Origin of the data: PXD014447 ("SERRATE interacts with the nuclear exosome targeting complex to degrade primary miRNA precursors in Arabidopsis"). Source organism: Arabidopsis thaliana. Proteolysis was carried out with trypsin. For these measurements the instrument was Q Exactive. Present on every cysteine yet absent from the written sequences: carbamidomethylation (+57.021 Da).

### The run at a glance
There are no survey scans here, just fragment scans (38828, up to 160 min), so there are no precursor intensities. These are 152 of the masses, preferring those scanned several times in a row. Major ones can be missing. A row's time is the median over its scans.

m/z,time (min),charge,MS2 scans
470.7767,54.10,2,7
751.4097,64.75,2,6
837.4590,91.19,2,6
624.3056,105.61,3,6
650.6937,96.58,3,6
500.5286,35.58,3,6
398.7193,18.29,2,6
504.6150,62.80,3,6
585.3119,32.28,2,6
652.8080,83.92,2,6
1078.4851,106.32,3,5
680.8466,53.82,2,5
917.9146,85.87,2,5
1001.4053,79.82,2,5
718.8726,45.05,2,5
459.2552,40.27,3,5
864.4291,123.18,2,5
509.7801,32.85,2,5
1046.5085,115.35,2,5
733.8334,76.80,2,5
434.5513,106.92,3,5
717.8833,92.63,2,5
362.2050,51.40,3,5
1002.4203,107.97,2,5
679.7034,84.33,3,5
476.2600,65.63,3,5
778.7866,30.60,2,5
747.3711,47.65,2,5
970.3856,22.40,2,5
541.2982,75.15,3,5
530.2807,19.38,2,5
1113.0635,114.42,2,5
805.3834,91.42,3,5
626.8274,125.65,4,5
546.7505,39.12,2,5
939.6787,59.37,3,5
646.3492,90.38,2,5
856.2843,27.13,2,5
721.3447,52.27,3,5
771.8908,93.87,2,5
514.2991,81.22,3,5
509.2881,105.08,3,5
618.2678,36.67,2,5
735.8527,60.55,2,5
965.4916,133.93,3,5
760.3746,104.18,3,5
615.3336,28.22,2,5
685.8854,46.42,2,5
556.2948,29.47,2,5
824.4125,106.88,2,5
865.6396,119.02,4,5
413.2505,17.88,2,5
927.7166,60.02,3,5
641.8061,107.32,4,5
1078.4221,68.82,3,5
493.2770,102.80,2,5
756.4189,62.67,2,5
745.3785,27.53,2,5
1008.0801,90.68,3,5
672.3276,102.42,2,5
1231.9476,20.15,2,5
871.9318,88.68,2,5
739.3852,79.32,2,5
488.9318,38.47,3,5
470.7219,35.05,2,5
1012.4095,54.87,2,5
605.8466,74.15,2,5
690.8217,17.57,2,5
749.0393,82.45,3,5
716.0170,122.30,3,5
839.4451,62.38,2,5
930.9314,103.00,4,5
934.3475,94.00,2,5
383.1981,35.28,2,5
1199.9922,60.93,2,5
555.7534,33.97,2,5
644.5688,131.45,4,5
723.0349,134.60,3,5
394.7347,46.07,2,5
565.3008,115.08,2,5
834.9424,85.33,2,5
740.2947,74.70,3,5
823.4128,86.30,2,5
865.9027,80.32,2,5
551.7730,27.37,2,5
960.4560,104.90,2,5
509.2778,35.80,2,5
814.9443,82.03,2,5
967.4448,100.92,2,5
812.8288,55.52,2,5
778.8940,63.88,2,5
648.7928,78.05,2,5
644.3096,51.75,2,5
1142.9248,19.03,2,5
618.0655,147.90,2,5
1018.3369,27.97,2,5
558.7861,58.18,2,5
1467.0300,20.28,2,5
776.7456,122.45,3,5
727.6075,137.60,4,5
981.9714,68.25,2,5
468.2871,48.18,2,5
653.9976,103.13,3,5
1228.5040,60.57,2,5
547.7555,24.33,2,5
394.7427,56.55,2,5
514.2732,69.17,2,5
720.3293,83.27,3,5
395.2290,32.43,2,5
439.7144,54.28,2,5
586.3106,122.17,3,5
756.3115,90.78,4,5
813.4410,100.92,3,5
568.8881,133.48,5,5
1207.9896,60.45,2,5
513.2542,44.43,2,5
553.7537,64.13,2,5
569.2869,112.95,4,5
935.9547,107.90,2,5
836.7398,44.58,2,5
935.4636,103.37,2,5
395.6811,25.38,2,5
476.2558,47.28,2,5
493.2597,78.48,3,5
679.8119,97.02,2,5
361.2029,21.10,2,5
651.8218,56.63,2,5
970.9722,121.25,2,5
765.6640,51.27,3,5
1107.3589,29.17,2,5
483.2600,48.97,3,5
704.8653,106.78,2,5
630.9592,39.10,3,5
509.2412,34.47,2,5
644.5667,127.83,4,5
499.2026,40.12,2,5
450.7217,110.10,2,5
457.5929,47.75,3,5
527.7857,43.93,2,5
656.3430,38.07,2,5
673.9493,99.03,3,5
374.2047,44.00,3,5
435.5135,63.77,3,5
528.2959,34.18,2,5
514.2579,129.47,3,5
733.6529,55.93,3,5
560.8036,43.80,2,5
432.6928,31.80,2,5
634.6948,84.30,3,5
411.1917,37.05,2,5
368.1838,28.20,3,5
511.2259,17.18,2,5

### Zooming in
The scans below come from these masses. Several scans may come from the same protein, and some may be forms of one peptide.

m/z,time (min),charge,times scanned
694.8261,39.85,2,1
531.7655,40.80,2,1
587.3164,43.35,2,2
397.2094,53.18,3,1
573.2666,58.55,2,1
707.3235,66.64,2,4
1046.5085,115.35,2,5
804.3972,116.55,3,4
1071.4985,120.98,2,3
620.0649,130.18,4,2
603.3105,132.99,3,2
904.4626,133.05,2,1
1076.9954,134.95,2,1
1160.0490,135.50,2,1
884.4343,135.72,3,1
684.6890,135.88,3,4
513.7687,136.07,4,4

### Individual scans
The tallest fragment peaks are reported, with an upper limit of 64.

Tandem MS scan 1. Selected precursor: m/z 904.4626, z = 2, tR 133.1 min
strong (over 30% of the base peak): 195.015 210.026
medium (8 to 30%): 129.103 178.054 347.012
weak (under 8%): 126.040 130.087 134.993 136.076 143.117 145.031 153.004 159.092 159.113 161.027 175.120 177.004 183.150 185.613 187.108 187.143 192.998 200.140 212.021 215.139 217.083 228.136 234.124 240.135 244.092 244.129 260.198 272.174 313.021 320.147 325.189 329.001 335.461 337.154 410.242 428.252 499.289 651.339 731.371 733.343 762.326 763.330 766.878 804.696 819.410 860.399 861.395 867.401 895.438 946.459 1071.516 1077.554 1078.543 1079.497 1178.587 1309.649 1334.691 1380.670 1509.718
Fragment matches: 260.198: y2 +KL, 651.339: y5 +FED, 867.401: y7 +SE, 1077.554: y9 +PL, 1178.587: y10 +T, 1309.649: y11 +M, 1380.670: y12 +A, 1509.718: y13 +E, 819.410: y14++ +K, 428.252: b4, 499.289: b5 +A, 731.371: b7 +MT, 410.242: b4-H2O, 143.117: a2
Peptide: GLKEAMTPLSEFEDKL (90%)
Protein: Elongation factor 2 (LOS1, Q9ASR1)

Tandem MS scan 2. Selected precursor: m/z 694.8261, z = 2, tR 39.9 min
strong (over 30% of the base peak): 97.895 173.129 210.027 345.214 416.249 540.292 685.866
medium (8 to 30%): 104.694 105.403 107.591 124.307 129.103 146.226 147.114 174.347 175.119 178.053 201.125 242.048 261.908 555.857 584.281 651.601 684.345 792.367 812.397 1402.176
Fragment matches: -
Peptide: unknown

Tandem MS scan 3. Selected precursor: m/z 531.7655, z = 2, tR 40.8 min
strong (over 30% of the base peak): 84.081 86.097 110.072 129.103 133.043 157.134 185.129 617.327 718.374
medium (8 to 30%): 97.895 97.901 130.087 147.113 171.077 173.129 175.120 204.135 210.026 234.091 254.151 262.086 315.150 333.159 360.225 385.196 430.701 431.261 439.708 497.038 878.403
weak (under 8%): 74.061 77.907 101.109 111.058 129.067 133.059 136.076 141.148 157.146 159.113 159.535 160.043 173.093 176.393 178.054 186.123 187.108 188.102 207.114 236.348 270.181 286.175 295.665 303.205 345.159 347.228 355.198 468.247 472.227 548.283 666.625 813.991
Fragment matches: 147.113: y1 +K, 204.135: y2 +G, 303.205: y3 +V, 360.225: y4 +G, 431.261: y5 +A, 617.327: y7 +GE, 718.374: y8 +T, 878.403: y9 +C, 439.708: y9++, 185.129: b2 +AL, 345.159: b3 +C, 129.103: y1-H2O, 130.087: y1-NH3, 186.123: y2-H2O, 187.108: y2-NH3, 286.175: y3-NH3, 430.701: y9-H2O++, 157.134: a2, 129.067: AG internal, 234.091: CT-CO internal, 262.086: CT internal, 74.061: immonium T, 84.081: immonium K-NH3, 86.097: immonium L/I, 101.109: immonium K, 133.043: immonium C(cam)
Peptide: ALCTGEAGVGK (99%)
Protein: Peptidyl-prolyl cis-trans isomerase CYP63 (CYP63, Q9LY75)

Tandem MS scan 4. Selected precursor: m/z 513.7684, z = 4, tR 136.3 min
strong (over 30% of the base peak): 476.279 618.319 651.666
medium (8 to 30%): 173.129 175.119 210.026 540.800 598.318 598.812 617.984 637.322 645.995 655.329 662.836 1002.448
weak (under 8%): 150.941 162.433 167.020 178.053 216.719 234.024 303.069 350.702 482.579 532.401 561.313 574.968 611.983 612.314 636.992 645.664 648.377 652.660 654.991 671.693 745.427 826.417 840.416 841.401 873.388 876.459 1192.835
Fragment matches: 175.119: y1 +R, 648.377: y6, 476.279: y8++ +FR, 540.800: y9++ +E, 598.318: y10++ +D, 662.836: y11++ +E, 574.968: y14+++ +REL, 617.984: y15+++ +E, 651.666: y16+++ +T, 173.129: a2, 618.319: y15+++ iso1
Peptide: VTERELEDEFRAFGVVR (99%)
Protein: Serine/arginine-rich splicing factor RSZ22 (RSZ22, O81126)

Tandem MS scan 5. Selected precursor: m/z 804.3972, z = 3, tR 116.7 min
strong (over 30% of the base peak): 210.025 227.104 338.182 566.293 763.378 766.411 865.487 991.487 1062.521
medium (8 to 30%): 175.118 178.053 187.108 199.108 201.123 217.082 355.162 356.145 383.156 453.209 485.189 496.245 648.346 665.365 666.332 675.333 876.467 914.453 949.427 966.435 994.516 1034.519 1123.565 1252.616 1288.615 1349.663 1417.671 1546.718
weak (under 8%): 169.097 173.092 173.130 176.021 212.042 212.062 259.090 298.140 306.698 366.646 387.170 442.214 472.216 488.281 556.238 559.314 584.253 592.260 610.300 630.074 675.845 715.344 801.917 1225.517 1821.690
Fragment matches: 175.118: y1 +R, 338.182: y2 +Y, 453.209: y3 +D, 227.104: y3++, 566.293: y4 +I, 665.365: y5 +V, 766.411: y6 +T, 865.487: y7 +V, 994.516: y8 +E, 1123.565: y9 +E, 1252.616: y10 +E, 1349.663: y11 +P, 675.333: y11++, 648.346: b5, 763.378: b6 +D, 876.467: b7 +L, 991.487: b8 +D, 496.245: b8++, 1062.521: b9 +A, 1288.615: b11 +PE, 1417.671: b12 +E, 1546.718: b13 +E, 666.332: y11-H2O++, 914.453: b16-H2O++, 169.097: AP internal, 173.130: VT-CO internal, 201.123: VT internal, 298.140: APE internal, 356.145: PEE internal, 485.189: PEEE internal, 584.253: PEEEV internal
Peptide: LRSYQDLDAPEEEVTVIDYR (99%)
Protein: Serrate RNA effector molecule (SE, Q9ZVD0)

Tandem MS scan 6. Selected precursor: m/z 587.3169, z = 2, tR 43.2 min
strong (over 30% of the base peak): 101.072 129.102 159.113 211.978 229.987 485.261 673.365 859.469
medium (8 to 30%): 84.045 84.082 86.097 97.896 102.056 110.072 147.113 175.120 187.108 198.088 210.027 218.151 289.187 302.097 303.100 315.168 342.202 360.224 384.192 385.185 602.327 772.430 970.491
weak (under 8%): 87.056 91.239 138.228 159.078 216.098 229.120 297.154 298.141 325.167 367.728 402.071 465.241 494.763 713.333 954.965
Fragment matches: 147.113: y1 +K, 218.151: y2 +A, 289.187: y3 +A, 360.224: y4 +A, 602.327: y6 +NQ, 673.365: y7 +A, 772.430: y8 +V, 859.469: y9 +S, 187.108: b2 +SV, 315.168: b3 +Q, 129.102: y1-H2O, 970.491: y10-NH3, 485.261: y10-H2O++, 297.154: b3-H2O, 298.141: b3-NH3, 384.192: b4-H2O, 159.113: a2, 198.088: QS-H2O internal, 216.098: QS internal, 385.185: ANQA internal, 84.045: immonium Q-NH3, 84.082: immonium K-NH3, 87.056: immonium N, 101.072: immonium Q
Peptide: SVQSVANQAAAK (99%)
Protein: Mediator of RNA polymerase II transcription subunit 33B (MED33B, F4IN69)

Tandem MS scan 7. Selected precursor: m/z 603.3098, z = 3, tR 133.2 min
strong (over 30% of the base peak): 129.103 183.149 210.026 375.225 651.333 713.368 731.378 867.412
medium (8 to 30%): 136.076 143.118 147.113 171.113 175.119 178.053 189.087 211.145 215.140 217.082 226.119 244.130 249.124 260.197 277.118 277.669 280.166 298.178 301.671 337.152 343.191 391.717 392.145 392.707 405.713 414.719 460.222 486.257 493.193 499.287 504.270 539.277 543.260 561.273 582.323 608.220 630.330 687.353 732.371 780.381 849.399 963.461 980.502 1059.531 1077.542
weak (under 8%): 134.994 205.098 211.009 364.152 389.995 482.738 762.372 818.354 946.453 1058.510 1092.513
Same neutral mass as scan 1, at another charge and at about the same time. Shared peaks include scan 1's b5, b7, y2, y5, y7 and y9.
Fragment matches: 260.197: y2 +KL, 375.225: y3 +D, 504.270: y4 +E, 651.333: y5 +F, 780.381: y6 +E, 867.412: y7 +S, 980.502: y8 +L, 1077.542: y9 +P, 539.277: y9++, 171.113: b2 +GL, 499.287: b5 +KEA, 630.330: b6 +M, 731.378: b7 +T, 414.719: b8++ +P, 486.257: y4-H2O, 762.372: y6-H2O, 849.399: y7-H2O, 963.461: y8-NH3, 1059.531: y9-H2O, 713.368: b7-H2O, 405.713: b8-H2O++, 143.118: a2, 183.149: PL-CO internal, 189.087: SE-CO internal, 211.145: PL internal, 217.082: SE internal, 244.130: DK internal, 249.124: EF-CO internal, 277.118: EF internal, 280.166: PLS-H2O internal, 298.178: PLS internal, 364.152: SEF internal, 392.145: FED internal, 460.222: KEAM internal, 493.193: SEFE internal
Peptide: GLKEAMTPLSEFEDKL (99%)
Protein: Elongation factor 2 (LOS1, Q9ASR1)

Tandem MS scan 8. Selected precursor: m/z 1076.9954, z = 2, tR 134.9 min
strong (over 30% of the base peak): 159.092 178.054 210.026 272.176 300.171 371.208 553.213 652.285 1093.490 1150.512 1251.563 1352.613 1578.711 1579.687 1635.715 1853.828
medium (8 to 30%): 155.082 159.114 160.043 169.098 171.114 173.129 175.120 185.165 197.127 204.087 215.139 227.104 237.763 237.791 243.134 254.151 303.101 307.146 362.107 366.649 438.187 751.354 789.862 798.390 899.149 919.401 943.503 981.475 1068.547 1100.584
Fragment matches: 307.146: y2 +CK, 438.187: y3 +M, 553.213: y4 +D, 652.285: y5 +V, 751.354: y6 +V, 1093.490: y9 +PNM, 1150.512: y10 +G, 1251.563: y11 +T, 1352.613: y12 +T, 1578.711: y14 +PE, 789.862: y14++, 1635.715: y15 +G, 1853.828: y17 +AF, 300.171: b2 +IW, 371.208: b3 +A, 272.176: a2, 155.082: GP internal, 227.104: PE internal, 159.092: immonium W
Peptide: IWAFGPETTGPNMVVDMCK (99%)
Protein: Elongation factor 2 (LOS1, Q9ASR1)

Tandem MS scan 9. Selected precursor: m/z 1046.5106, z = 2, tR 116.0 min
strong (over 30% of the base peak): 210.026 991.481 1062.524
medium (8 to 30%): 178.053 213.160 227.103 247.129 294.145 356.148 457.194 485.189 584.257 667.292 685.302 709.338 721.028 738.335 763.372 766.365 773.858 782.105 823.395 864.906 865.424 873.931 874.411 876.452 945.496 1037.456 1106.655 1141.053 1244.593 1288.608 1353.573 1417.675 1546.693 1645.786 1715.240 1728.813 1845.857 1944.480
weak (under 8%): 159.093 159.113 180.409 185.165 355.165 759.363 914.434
Against scan 5, this peptide measures about 319.16 Da lighter. Recurring here: that scan's b6, b7, b8, b9, b11, b12 and b13. Shifted by that mass: that scan's y4 to 247.129 (y2 here).
Fragment matches: 247.129: y2 +ID, 763.372: b6, 876.452: b7 +L, 991.481: b8 +D, 1062.524: b9 +A, 1288.608: b11 +PE, 1417.675: b12 +E, 709.338: b12++, 1546.693: b13 +E, 773.858: b13++, 1645.786: b14 +V, 823.395: b14++, 1845.857: b16 +TV, 1728.813: b15-H2O, 864.906: b15-H2O++, 914.434: b16-H2O++, 185.165: VI-CO internal, 213.160: VI internal, 227.103: PE internal, 356.148: PEE internal, 485.189: PEEE internal, 584.257: PEEEV internal, 685.302: PEEEVT internal
Peptide: LRSYQDLDAPEEEVTVID (99%)
Protein: Serrate RNA effector molecule (SE, Q9ZVD0)

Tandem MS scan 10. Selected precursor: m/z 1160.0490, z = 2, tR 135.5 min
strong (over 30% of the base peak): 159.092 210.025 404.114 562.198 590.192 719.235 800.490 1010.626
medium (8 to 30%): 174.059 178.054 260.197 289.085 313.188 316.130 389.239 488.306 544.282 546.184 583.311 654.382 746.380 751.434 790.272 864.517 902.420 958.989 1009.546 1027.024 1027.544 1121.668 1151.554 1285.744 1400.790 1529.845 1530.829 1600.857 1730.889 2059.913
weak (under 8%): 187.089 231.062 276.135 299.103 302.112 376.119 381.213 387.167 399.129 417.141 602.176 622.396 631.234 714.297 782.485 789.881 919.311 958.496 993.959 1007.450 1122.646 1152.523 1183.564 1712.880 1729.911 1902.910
Fragment matches: 260.197: y2 +LK, 389.239: y3 +E, 488.306: y4 +V, 800.490: y7 +PSK, 1010.626: y9 +PL, 1285.744: y11 +FQ, 1400.790: y12 +D, 1600.857: y14 +AE, 1729.911: y15 +E, 958.496: y16++ +W, 174.059: b1 +(ac)-M, 289.085: b2 +D, 404.114: b3 +D, 590.192: b4 +W, 719.235: b5 +E, 790.272: b6 +A, 919.311: b7 +E, 2059.913: b17, 782.485: y7-H2O, 1121.668: y10-NH3, 1712.880: y15-NH3, 376.119: a3, 562.198: a4, 231.062: DD internal, 276.135: FQ internal, 302.112: DW internal, 313.188: PSK internal, 316.130: WE internal, 387.167: WEA internal, 417.141: DDW internal, 546.184: DDWE internal, 622.396: PLPSKV internal, 654.382: PSKVEL internal, 159.092: immonium W
Peptide: (ac)-MDDWEAEDFQPLPSKVELK (99%)
Protein: Eukaryotic translation initiation factor 3 subunit J (AN1_LOCUS23888, A0A654G5P2)

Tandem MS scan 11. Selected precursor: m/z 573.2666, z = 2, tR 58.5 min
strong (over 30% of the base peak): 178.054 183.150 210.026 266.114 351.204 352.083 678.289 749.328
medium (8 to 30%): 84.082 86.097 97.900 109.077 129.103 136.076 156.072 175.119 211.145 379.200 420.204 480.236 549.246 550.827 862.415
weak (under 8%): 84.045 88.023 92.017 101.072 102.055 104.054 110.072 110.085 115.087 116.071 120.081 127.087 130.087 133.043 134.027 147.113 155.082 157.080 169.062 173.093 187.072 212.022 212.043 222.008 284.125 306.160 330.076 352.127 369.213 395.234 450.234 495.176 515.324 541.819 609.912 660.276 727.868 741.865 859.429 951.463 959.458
Fragment matches: 175.119: y1 +R, 306.160: y2 +M, 420.204: y3 +N, 549.246: y4 +E, 678.289: y5 +E, 749.328: y6 +A, 862.415: y7 +L, 959.458: y8 +P, 480.236: y8++, 187.072: b2 +EG, 284.125: b3 +P, 660.276: y5-H2O, 169.062: b2-H2O, 266.114: b3-H2O, 379.200: b4-H2O, 450.234: b5-H2O, 102.055: a1, 127.087: GP-CO internal, 155.082: GP internal, 183.150: PL-CO internal, 211.145: PL internal, 84.045: immonium E-H2O, 86.097: immonium L/I, 104.054: immonium M
Peptide: EGPLAEENMR (99%)
Protein: Elongation factor 2 (LOS1, Q9ASR1)

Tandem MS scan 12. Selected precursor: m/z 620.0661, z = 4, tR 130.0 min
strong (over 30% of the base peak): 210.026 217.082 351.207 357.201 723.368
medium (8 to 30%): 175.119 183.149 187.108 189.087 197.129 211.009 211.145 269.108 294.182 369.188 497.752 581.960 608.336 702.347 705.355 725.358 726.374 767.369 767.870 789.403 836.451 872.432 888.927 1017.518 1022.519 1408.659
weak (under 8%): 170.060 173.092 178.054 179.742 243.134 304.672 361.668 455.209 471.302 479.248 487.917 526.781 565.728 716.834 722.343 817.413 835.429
Fragment matches: 175.119: y1 +R, 357.201: y9+++, 351.207: b3 +RPP, 789.403: b7, 1017.518: b9 +LD, 1408.659: b12 +FED, 888.927: b15++ +PRD, 526.781: y9-NH3++, 722.343: y12-NH3++, 369.188: DPR internal
Peptide: RPPGYAFLDFEDPRDARDAIR (85%)
Protein: Serine/arginine-rich splicing factor RSZ22 (RSZ22, O81126)

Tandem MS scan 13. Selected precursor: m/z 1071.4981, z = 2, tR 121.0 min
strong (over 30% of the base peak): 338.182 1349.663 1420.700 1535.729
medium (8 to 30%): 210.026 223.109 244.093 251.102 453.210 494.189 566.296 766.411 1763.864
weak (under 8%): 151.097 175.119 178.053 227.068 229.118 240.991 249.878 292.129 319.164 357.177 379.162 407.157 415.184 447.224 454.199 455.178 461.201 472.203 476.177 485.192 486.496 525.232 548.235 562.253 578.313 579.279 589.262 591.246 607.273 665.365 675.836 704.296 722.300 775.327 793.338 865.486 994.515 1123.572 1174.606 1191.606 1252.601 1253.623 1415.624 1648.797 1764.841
Compared with scan 5, the neutral mass is about 269.19 Da lighter. Recurring here: that scan's y4, y5, y6, y7, y8, y9, y10 and y11. Shifted by that mass: that scan's b5 to 379.162 (b3 here), b6 to 494.189 (b4 here), b7 to 607.273 (b5 here), b8 to 722.300 (b6 here), b9 to 793.338 (b7 here).
Fragment matches: 175.119: y1 +R, 338.182: y2 +Y, 453.210: y3 +D, 566.296: y4 +I, 665.365: y5 +V, 766.411: y6 +T, 865.486: y7 +V, 994.515: y8 +E, 1123.572: y9 +E, 1252.601: y10 +E, 1349.663: y11 +P, 1420.700: y12 +A, 1535.729: y13 +D, 1648.797: y14 +L, 251.102: b2 +SY, 379.162: b3 +Q, 494.189: b4 +D, 607.273: b5 +L, 722.300: b6 +D, 793.338: b7 +A, 476.177: b4-H2O, 589.262: b5-H2O, 704.296: b6-H2O, 775.327: b7-H2O, 223.109: a2, 579.279: a5, 229.118: DL internal, 244.093: QD internal, 292.129: YQ internal, 357.177: QDL internal, 407.157: YQD internal, 415.184: DLDA internal, 472.203: QDLD internal, 485.192: PEEE internal
Peptide: SYQDLDAPEEEVTVIDYR (99%)
Protein: Serrate RNA effector molecule (SE, Q9ZVD0)

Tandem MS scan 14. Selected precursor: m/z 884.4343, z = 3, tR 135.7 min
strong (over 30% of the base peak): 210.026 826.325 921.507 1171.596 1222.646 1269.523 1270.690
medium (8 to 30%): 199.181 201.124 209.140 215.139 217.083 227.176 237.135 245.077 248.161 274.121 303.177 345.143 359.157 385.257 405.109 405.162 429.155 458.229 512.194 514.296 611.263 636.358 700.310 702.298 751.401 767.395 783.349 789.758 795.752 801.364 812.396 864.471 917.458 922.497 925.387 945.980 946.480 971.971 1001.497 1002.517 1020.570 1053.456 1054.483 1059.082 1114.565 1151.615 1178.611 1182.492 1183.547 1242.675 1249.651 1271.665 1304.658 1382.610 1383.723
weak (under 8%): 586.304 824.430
Fragment matches: 248.161: y2 +TK, 751.401: y6, 921.507: y8 +GL, 1020.570: y9 +V, 1151.615: y10 +M, 1222.646: y11 +A, 359.157: b3 +QET, 458.229: b4 +V, 702.298: b6 +ED, 801.364: b7 +V, 917.458: y17-NH3++, 783.349: b7-H2O, 429.155: PCGN internal
Peptide: QETVEDVPCGNTVAMVGLDQFITK (90%)
Protein: Elongation factor 2 (LOS1, Q9ASR1)

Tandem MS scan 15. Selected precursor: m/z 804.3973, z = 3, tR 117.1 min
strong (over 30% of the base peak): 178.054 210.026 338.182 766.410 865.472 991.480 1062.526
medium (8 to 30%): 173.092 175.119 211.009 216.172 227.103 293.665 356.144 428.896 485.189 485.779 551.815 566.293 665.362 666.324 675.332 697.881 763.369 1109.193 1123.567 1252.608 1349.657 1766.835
Same precursor as scan 5 and at about the same time. Shared peaks include scan 5's y4, y5, y6, y7, y9, y10, y11 and y11++.
Fragment matches: 175.119: y1 +R, 338.182: y2 +Y, 566.293: y4 +ID, 665.362: y5 +V, 766.410: y6 +T, 865.472: y7 +V, 1123.567: y9 +EE, 1252.608: y10 +E, 1349.657: y11 +P, 675.332: y11++, 763.369: b6, 991.480: b8 +LD, 1062.526: b9 +A, 666.324: y11-H2O++, 227.103: PE internal, 356.144: PEE internal, 485.189: PEEE internal
Peptide: LRSYQDLDAPEEEVTVIDYR (99%)
Protein: Serrate RNA effector molecule (SE, Q9ZVD0)

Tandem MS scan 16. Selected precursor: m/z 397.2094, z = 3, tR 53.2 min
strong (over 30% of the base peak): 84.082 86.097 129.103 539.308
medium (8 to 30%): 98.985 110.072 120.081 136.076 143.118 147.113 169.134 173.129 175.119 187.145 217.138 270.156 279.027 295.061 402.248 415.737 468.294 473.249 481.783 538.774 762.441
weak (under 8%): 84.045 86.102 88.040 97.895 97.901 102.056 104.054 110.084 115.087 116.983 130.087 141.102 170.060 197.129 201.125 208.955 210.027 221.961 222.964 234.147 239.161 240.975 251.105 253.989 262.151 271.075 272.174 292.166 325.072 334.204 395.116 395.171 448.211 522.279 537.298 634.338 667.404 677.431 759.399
Fragment matches: 175.119: y1 +R, 402.248: y3 +NI, 539.308: y4 +H, 270.156: y4++, 667.404: y5 +K, 334.204: y5++, 415.737: y6++ +Y, 473.249: y7++ +D, 538.774: y8++ +M, 522.279: y4-NH3, 217.138: a2, 84.082: immonium K-NH3, 86.097: immonium L/I, 88.040: immonium D, 104.054: immonium M, 110.072: immonium H, 136.076: immonium Y
Peptide: IMDYKHNIR (99%)
Protein: Elongation factor 2 (LOS1, Q9ASR1)

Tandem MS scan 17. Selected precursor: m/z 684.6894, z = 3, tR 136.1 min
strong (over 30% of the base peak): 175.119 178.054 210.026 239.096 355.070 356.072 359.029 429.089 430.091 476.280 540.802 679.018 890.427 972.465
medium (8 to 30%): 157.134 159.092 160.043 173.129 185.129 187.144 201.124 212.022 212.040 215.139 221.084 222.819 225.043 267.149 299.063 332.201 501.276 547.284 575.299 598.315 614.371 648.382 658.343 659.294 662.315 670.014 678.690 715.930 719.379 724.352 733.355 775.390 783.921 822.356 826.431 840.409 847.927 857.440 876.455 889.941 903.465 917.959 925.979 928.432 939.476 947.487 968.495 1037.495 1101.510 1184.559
The same neutral mass as scan 4, in a different charge state and at about the same time. Shared peaks include scan 4's y1, y6, y8++, y9++ and y10++.
Fragment matches: 175.119: y1 +R, 648.382: y6, 476.280: y8++ +FR, 540.802: y9++ +E, 598.315: y10++ +D, 719.379: y12++ +LE, 201.124: b2 +VT, 857.440: b7, 972.465: b8 +D, 1101.510: b9 +E, 840.409: b14++, 889.941: b15++ +V, 939.476: b16++ +V, 775.390: y13-NH3++, 917.959: y15-NH3++, 173.129: a2, 678.690: parent-H2O+++, 679.018: parent-NH3+++
Peptide: VTERELEDEFRAFGVVR (99%)
Protein: Serine/arginine-rich splicing factor RSZ22 (RSZ22, O81126)

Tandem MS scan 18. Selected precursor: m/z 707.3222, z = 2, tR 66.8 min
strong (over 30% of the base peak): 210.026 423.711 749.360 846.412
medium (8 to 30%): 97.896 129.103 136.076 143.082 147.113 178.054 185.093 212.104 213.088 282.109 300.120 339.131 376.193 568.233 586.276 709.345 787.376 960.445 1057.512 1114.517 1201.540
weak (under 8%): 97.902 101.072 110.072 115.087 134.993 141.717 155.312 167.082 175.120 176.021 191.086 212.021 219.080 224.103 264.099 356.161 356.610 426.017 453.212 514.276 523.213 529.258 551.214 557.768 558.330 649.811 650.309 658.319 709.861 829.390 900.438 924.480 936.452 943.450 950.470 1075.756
Fragment matches: 175.120: y1 +R, 376.193: y4 +GSG, 749.360: y7 +PFE, 846.412: y8 +P, 423.711: y8++, 960.445: y9 +N, 1057.512: y10 +P, 529.258: y10++, 1114.517: y11 +G, 557.768: y11++, 649.811: y13++ +PS, 213.088: b2 +DP, 300.120: b3 +S, 568.233: b6 +GPN, 829.390: y8-NH3, 282.109: b3-H2O, 339.131: b4-H2O, 551.214: b6-NH3, 185.093: a2, 212.104: PN internal, 453.212: PSGPN internal, 650.309: y13++ iso1
Peptide: DPSGPNPPFEGSGR (99%)
Protein: Serrate RNA effector molecule (SE, Q9ZVD0)

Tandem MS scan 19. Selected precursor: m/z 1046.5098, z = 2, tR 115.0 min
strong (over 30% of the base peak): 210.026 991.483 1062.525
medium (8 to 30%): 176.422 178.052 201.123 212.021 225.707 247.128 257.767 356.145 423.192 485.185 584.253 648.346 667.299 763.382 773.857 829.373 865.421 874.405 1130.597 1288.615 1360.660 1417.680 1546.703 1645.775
Same precursor as scan 9. Recurring here: scan 9's b8, b9, b11, b12, b13, b13++, b14 and y2.
Fragment matches: 247.128: y2 +ID, 648.346: b5, 763.382: b6 +D, 991.483: b8 +LD, 1062.525: b9 +A, 1288.615: b11 +PE, 1417.680: b12 +E, 1546.703: b13 +E, 773.857: b13++, 1645.775: b14 +V, 201.123: VT internal, 356.145: PEE internal, 584.253: PEEEV internal
Peptide: LRSYQDLDAPEEEVTVID (99%)
Protein: Serrate RNA effector molecule (SE, Q9ZVD0)

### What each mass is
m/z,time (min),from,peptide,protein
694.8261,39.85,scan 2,not assigned,-
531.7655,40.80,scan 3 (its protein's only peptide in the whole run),ALCTGEAGVGK,CYP63 (rests on one peptide)
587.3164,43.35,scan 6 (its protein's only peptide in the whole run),SVQSVANQAAAK,MED33B (rests on one peptide)
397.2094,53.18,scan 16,IMDYKHNIR,LOS1
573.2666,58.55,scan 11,EGPLAEENMR,LOS1
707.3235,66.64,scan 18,DPSGPNPPFEGSGR,SE
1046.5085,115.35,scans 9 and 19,LRSYQDLDAPEEEVTVID,SE
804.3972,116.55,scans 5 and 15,LRSYQDLDAPEEEVTVIDYR,SE
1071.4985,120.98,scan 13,SYQDLDAPEEEVTVIDYR,SE
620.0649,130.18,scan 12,RPPGYAFLDFEDPRDARDAIR,RSZ22
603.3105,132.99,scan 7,GLKEAMTPLSEFEDKL,LOS1
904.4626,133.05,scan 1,GLKEAMTPLSEFEDKL,LOS1
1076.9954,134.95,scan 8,IWAFGPETTGPNMVVDMCK,LOS1
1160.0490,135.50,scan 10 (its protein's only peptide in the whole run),(ac)-MDDWEAEDFQPLPSKVELK,Eukaryotic translation initiation factor 3 subunit J (A0A654G5P2) (rests on one peptide)
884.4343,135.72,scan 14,QETVEDVPCGNTVAMVGLDQFITK,LOS1
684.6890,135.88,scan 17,VTERELEDEFRAFGVVR,RSZ22
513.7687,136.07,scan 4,VTERELEDEFRAFGVVR,RSZ22

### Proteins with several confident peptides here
- Scans 1, 7, 8, 11, 14 and 16: 5 peptides of Elongation factor 2 (LOS1, Q9ASR1). These scans cover residues 12-20, 440-463, 634-652, 674-683 and 828-843 of its 843 residues.
- Scans 4, 12 and 17: 2 peptides of Serine/arginine-rich splicing factor RSZ22 (RSZ22, O81126). These scans cover residues 13-29 and 36-56 of its 200 residues.
- Scans 5, 9, 13, 15, 18 and 19: 4 peptides of Serrate RNA effector molecule (SE, Q9ZVD0). These scans cover residues 667-680 and 699-718 of its 720 residues.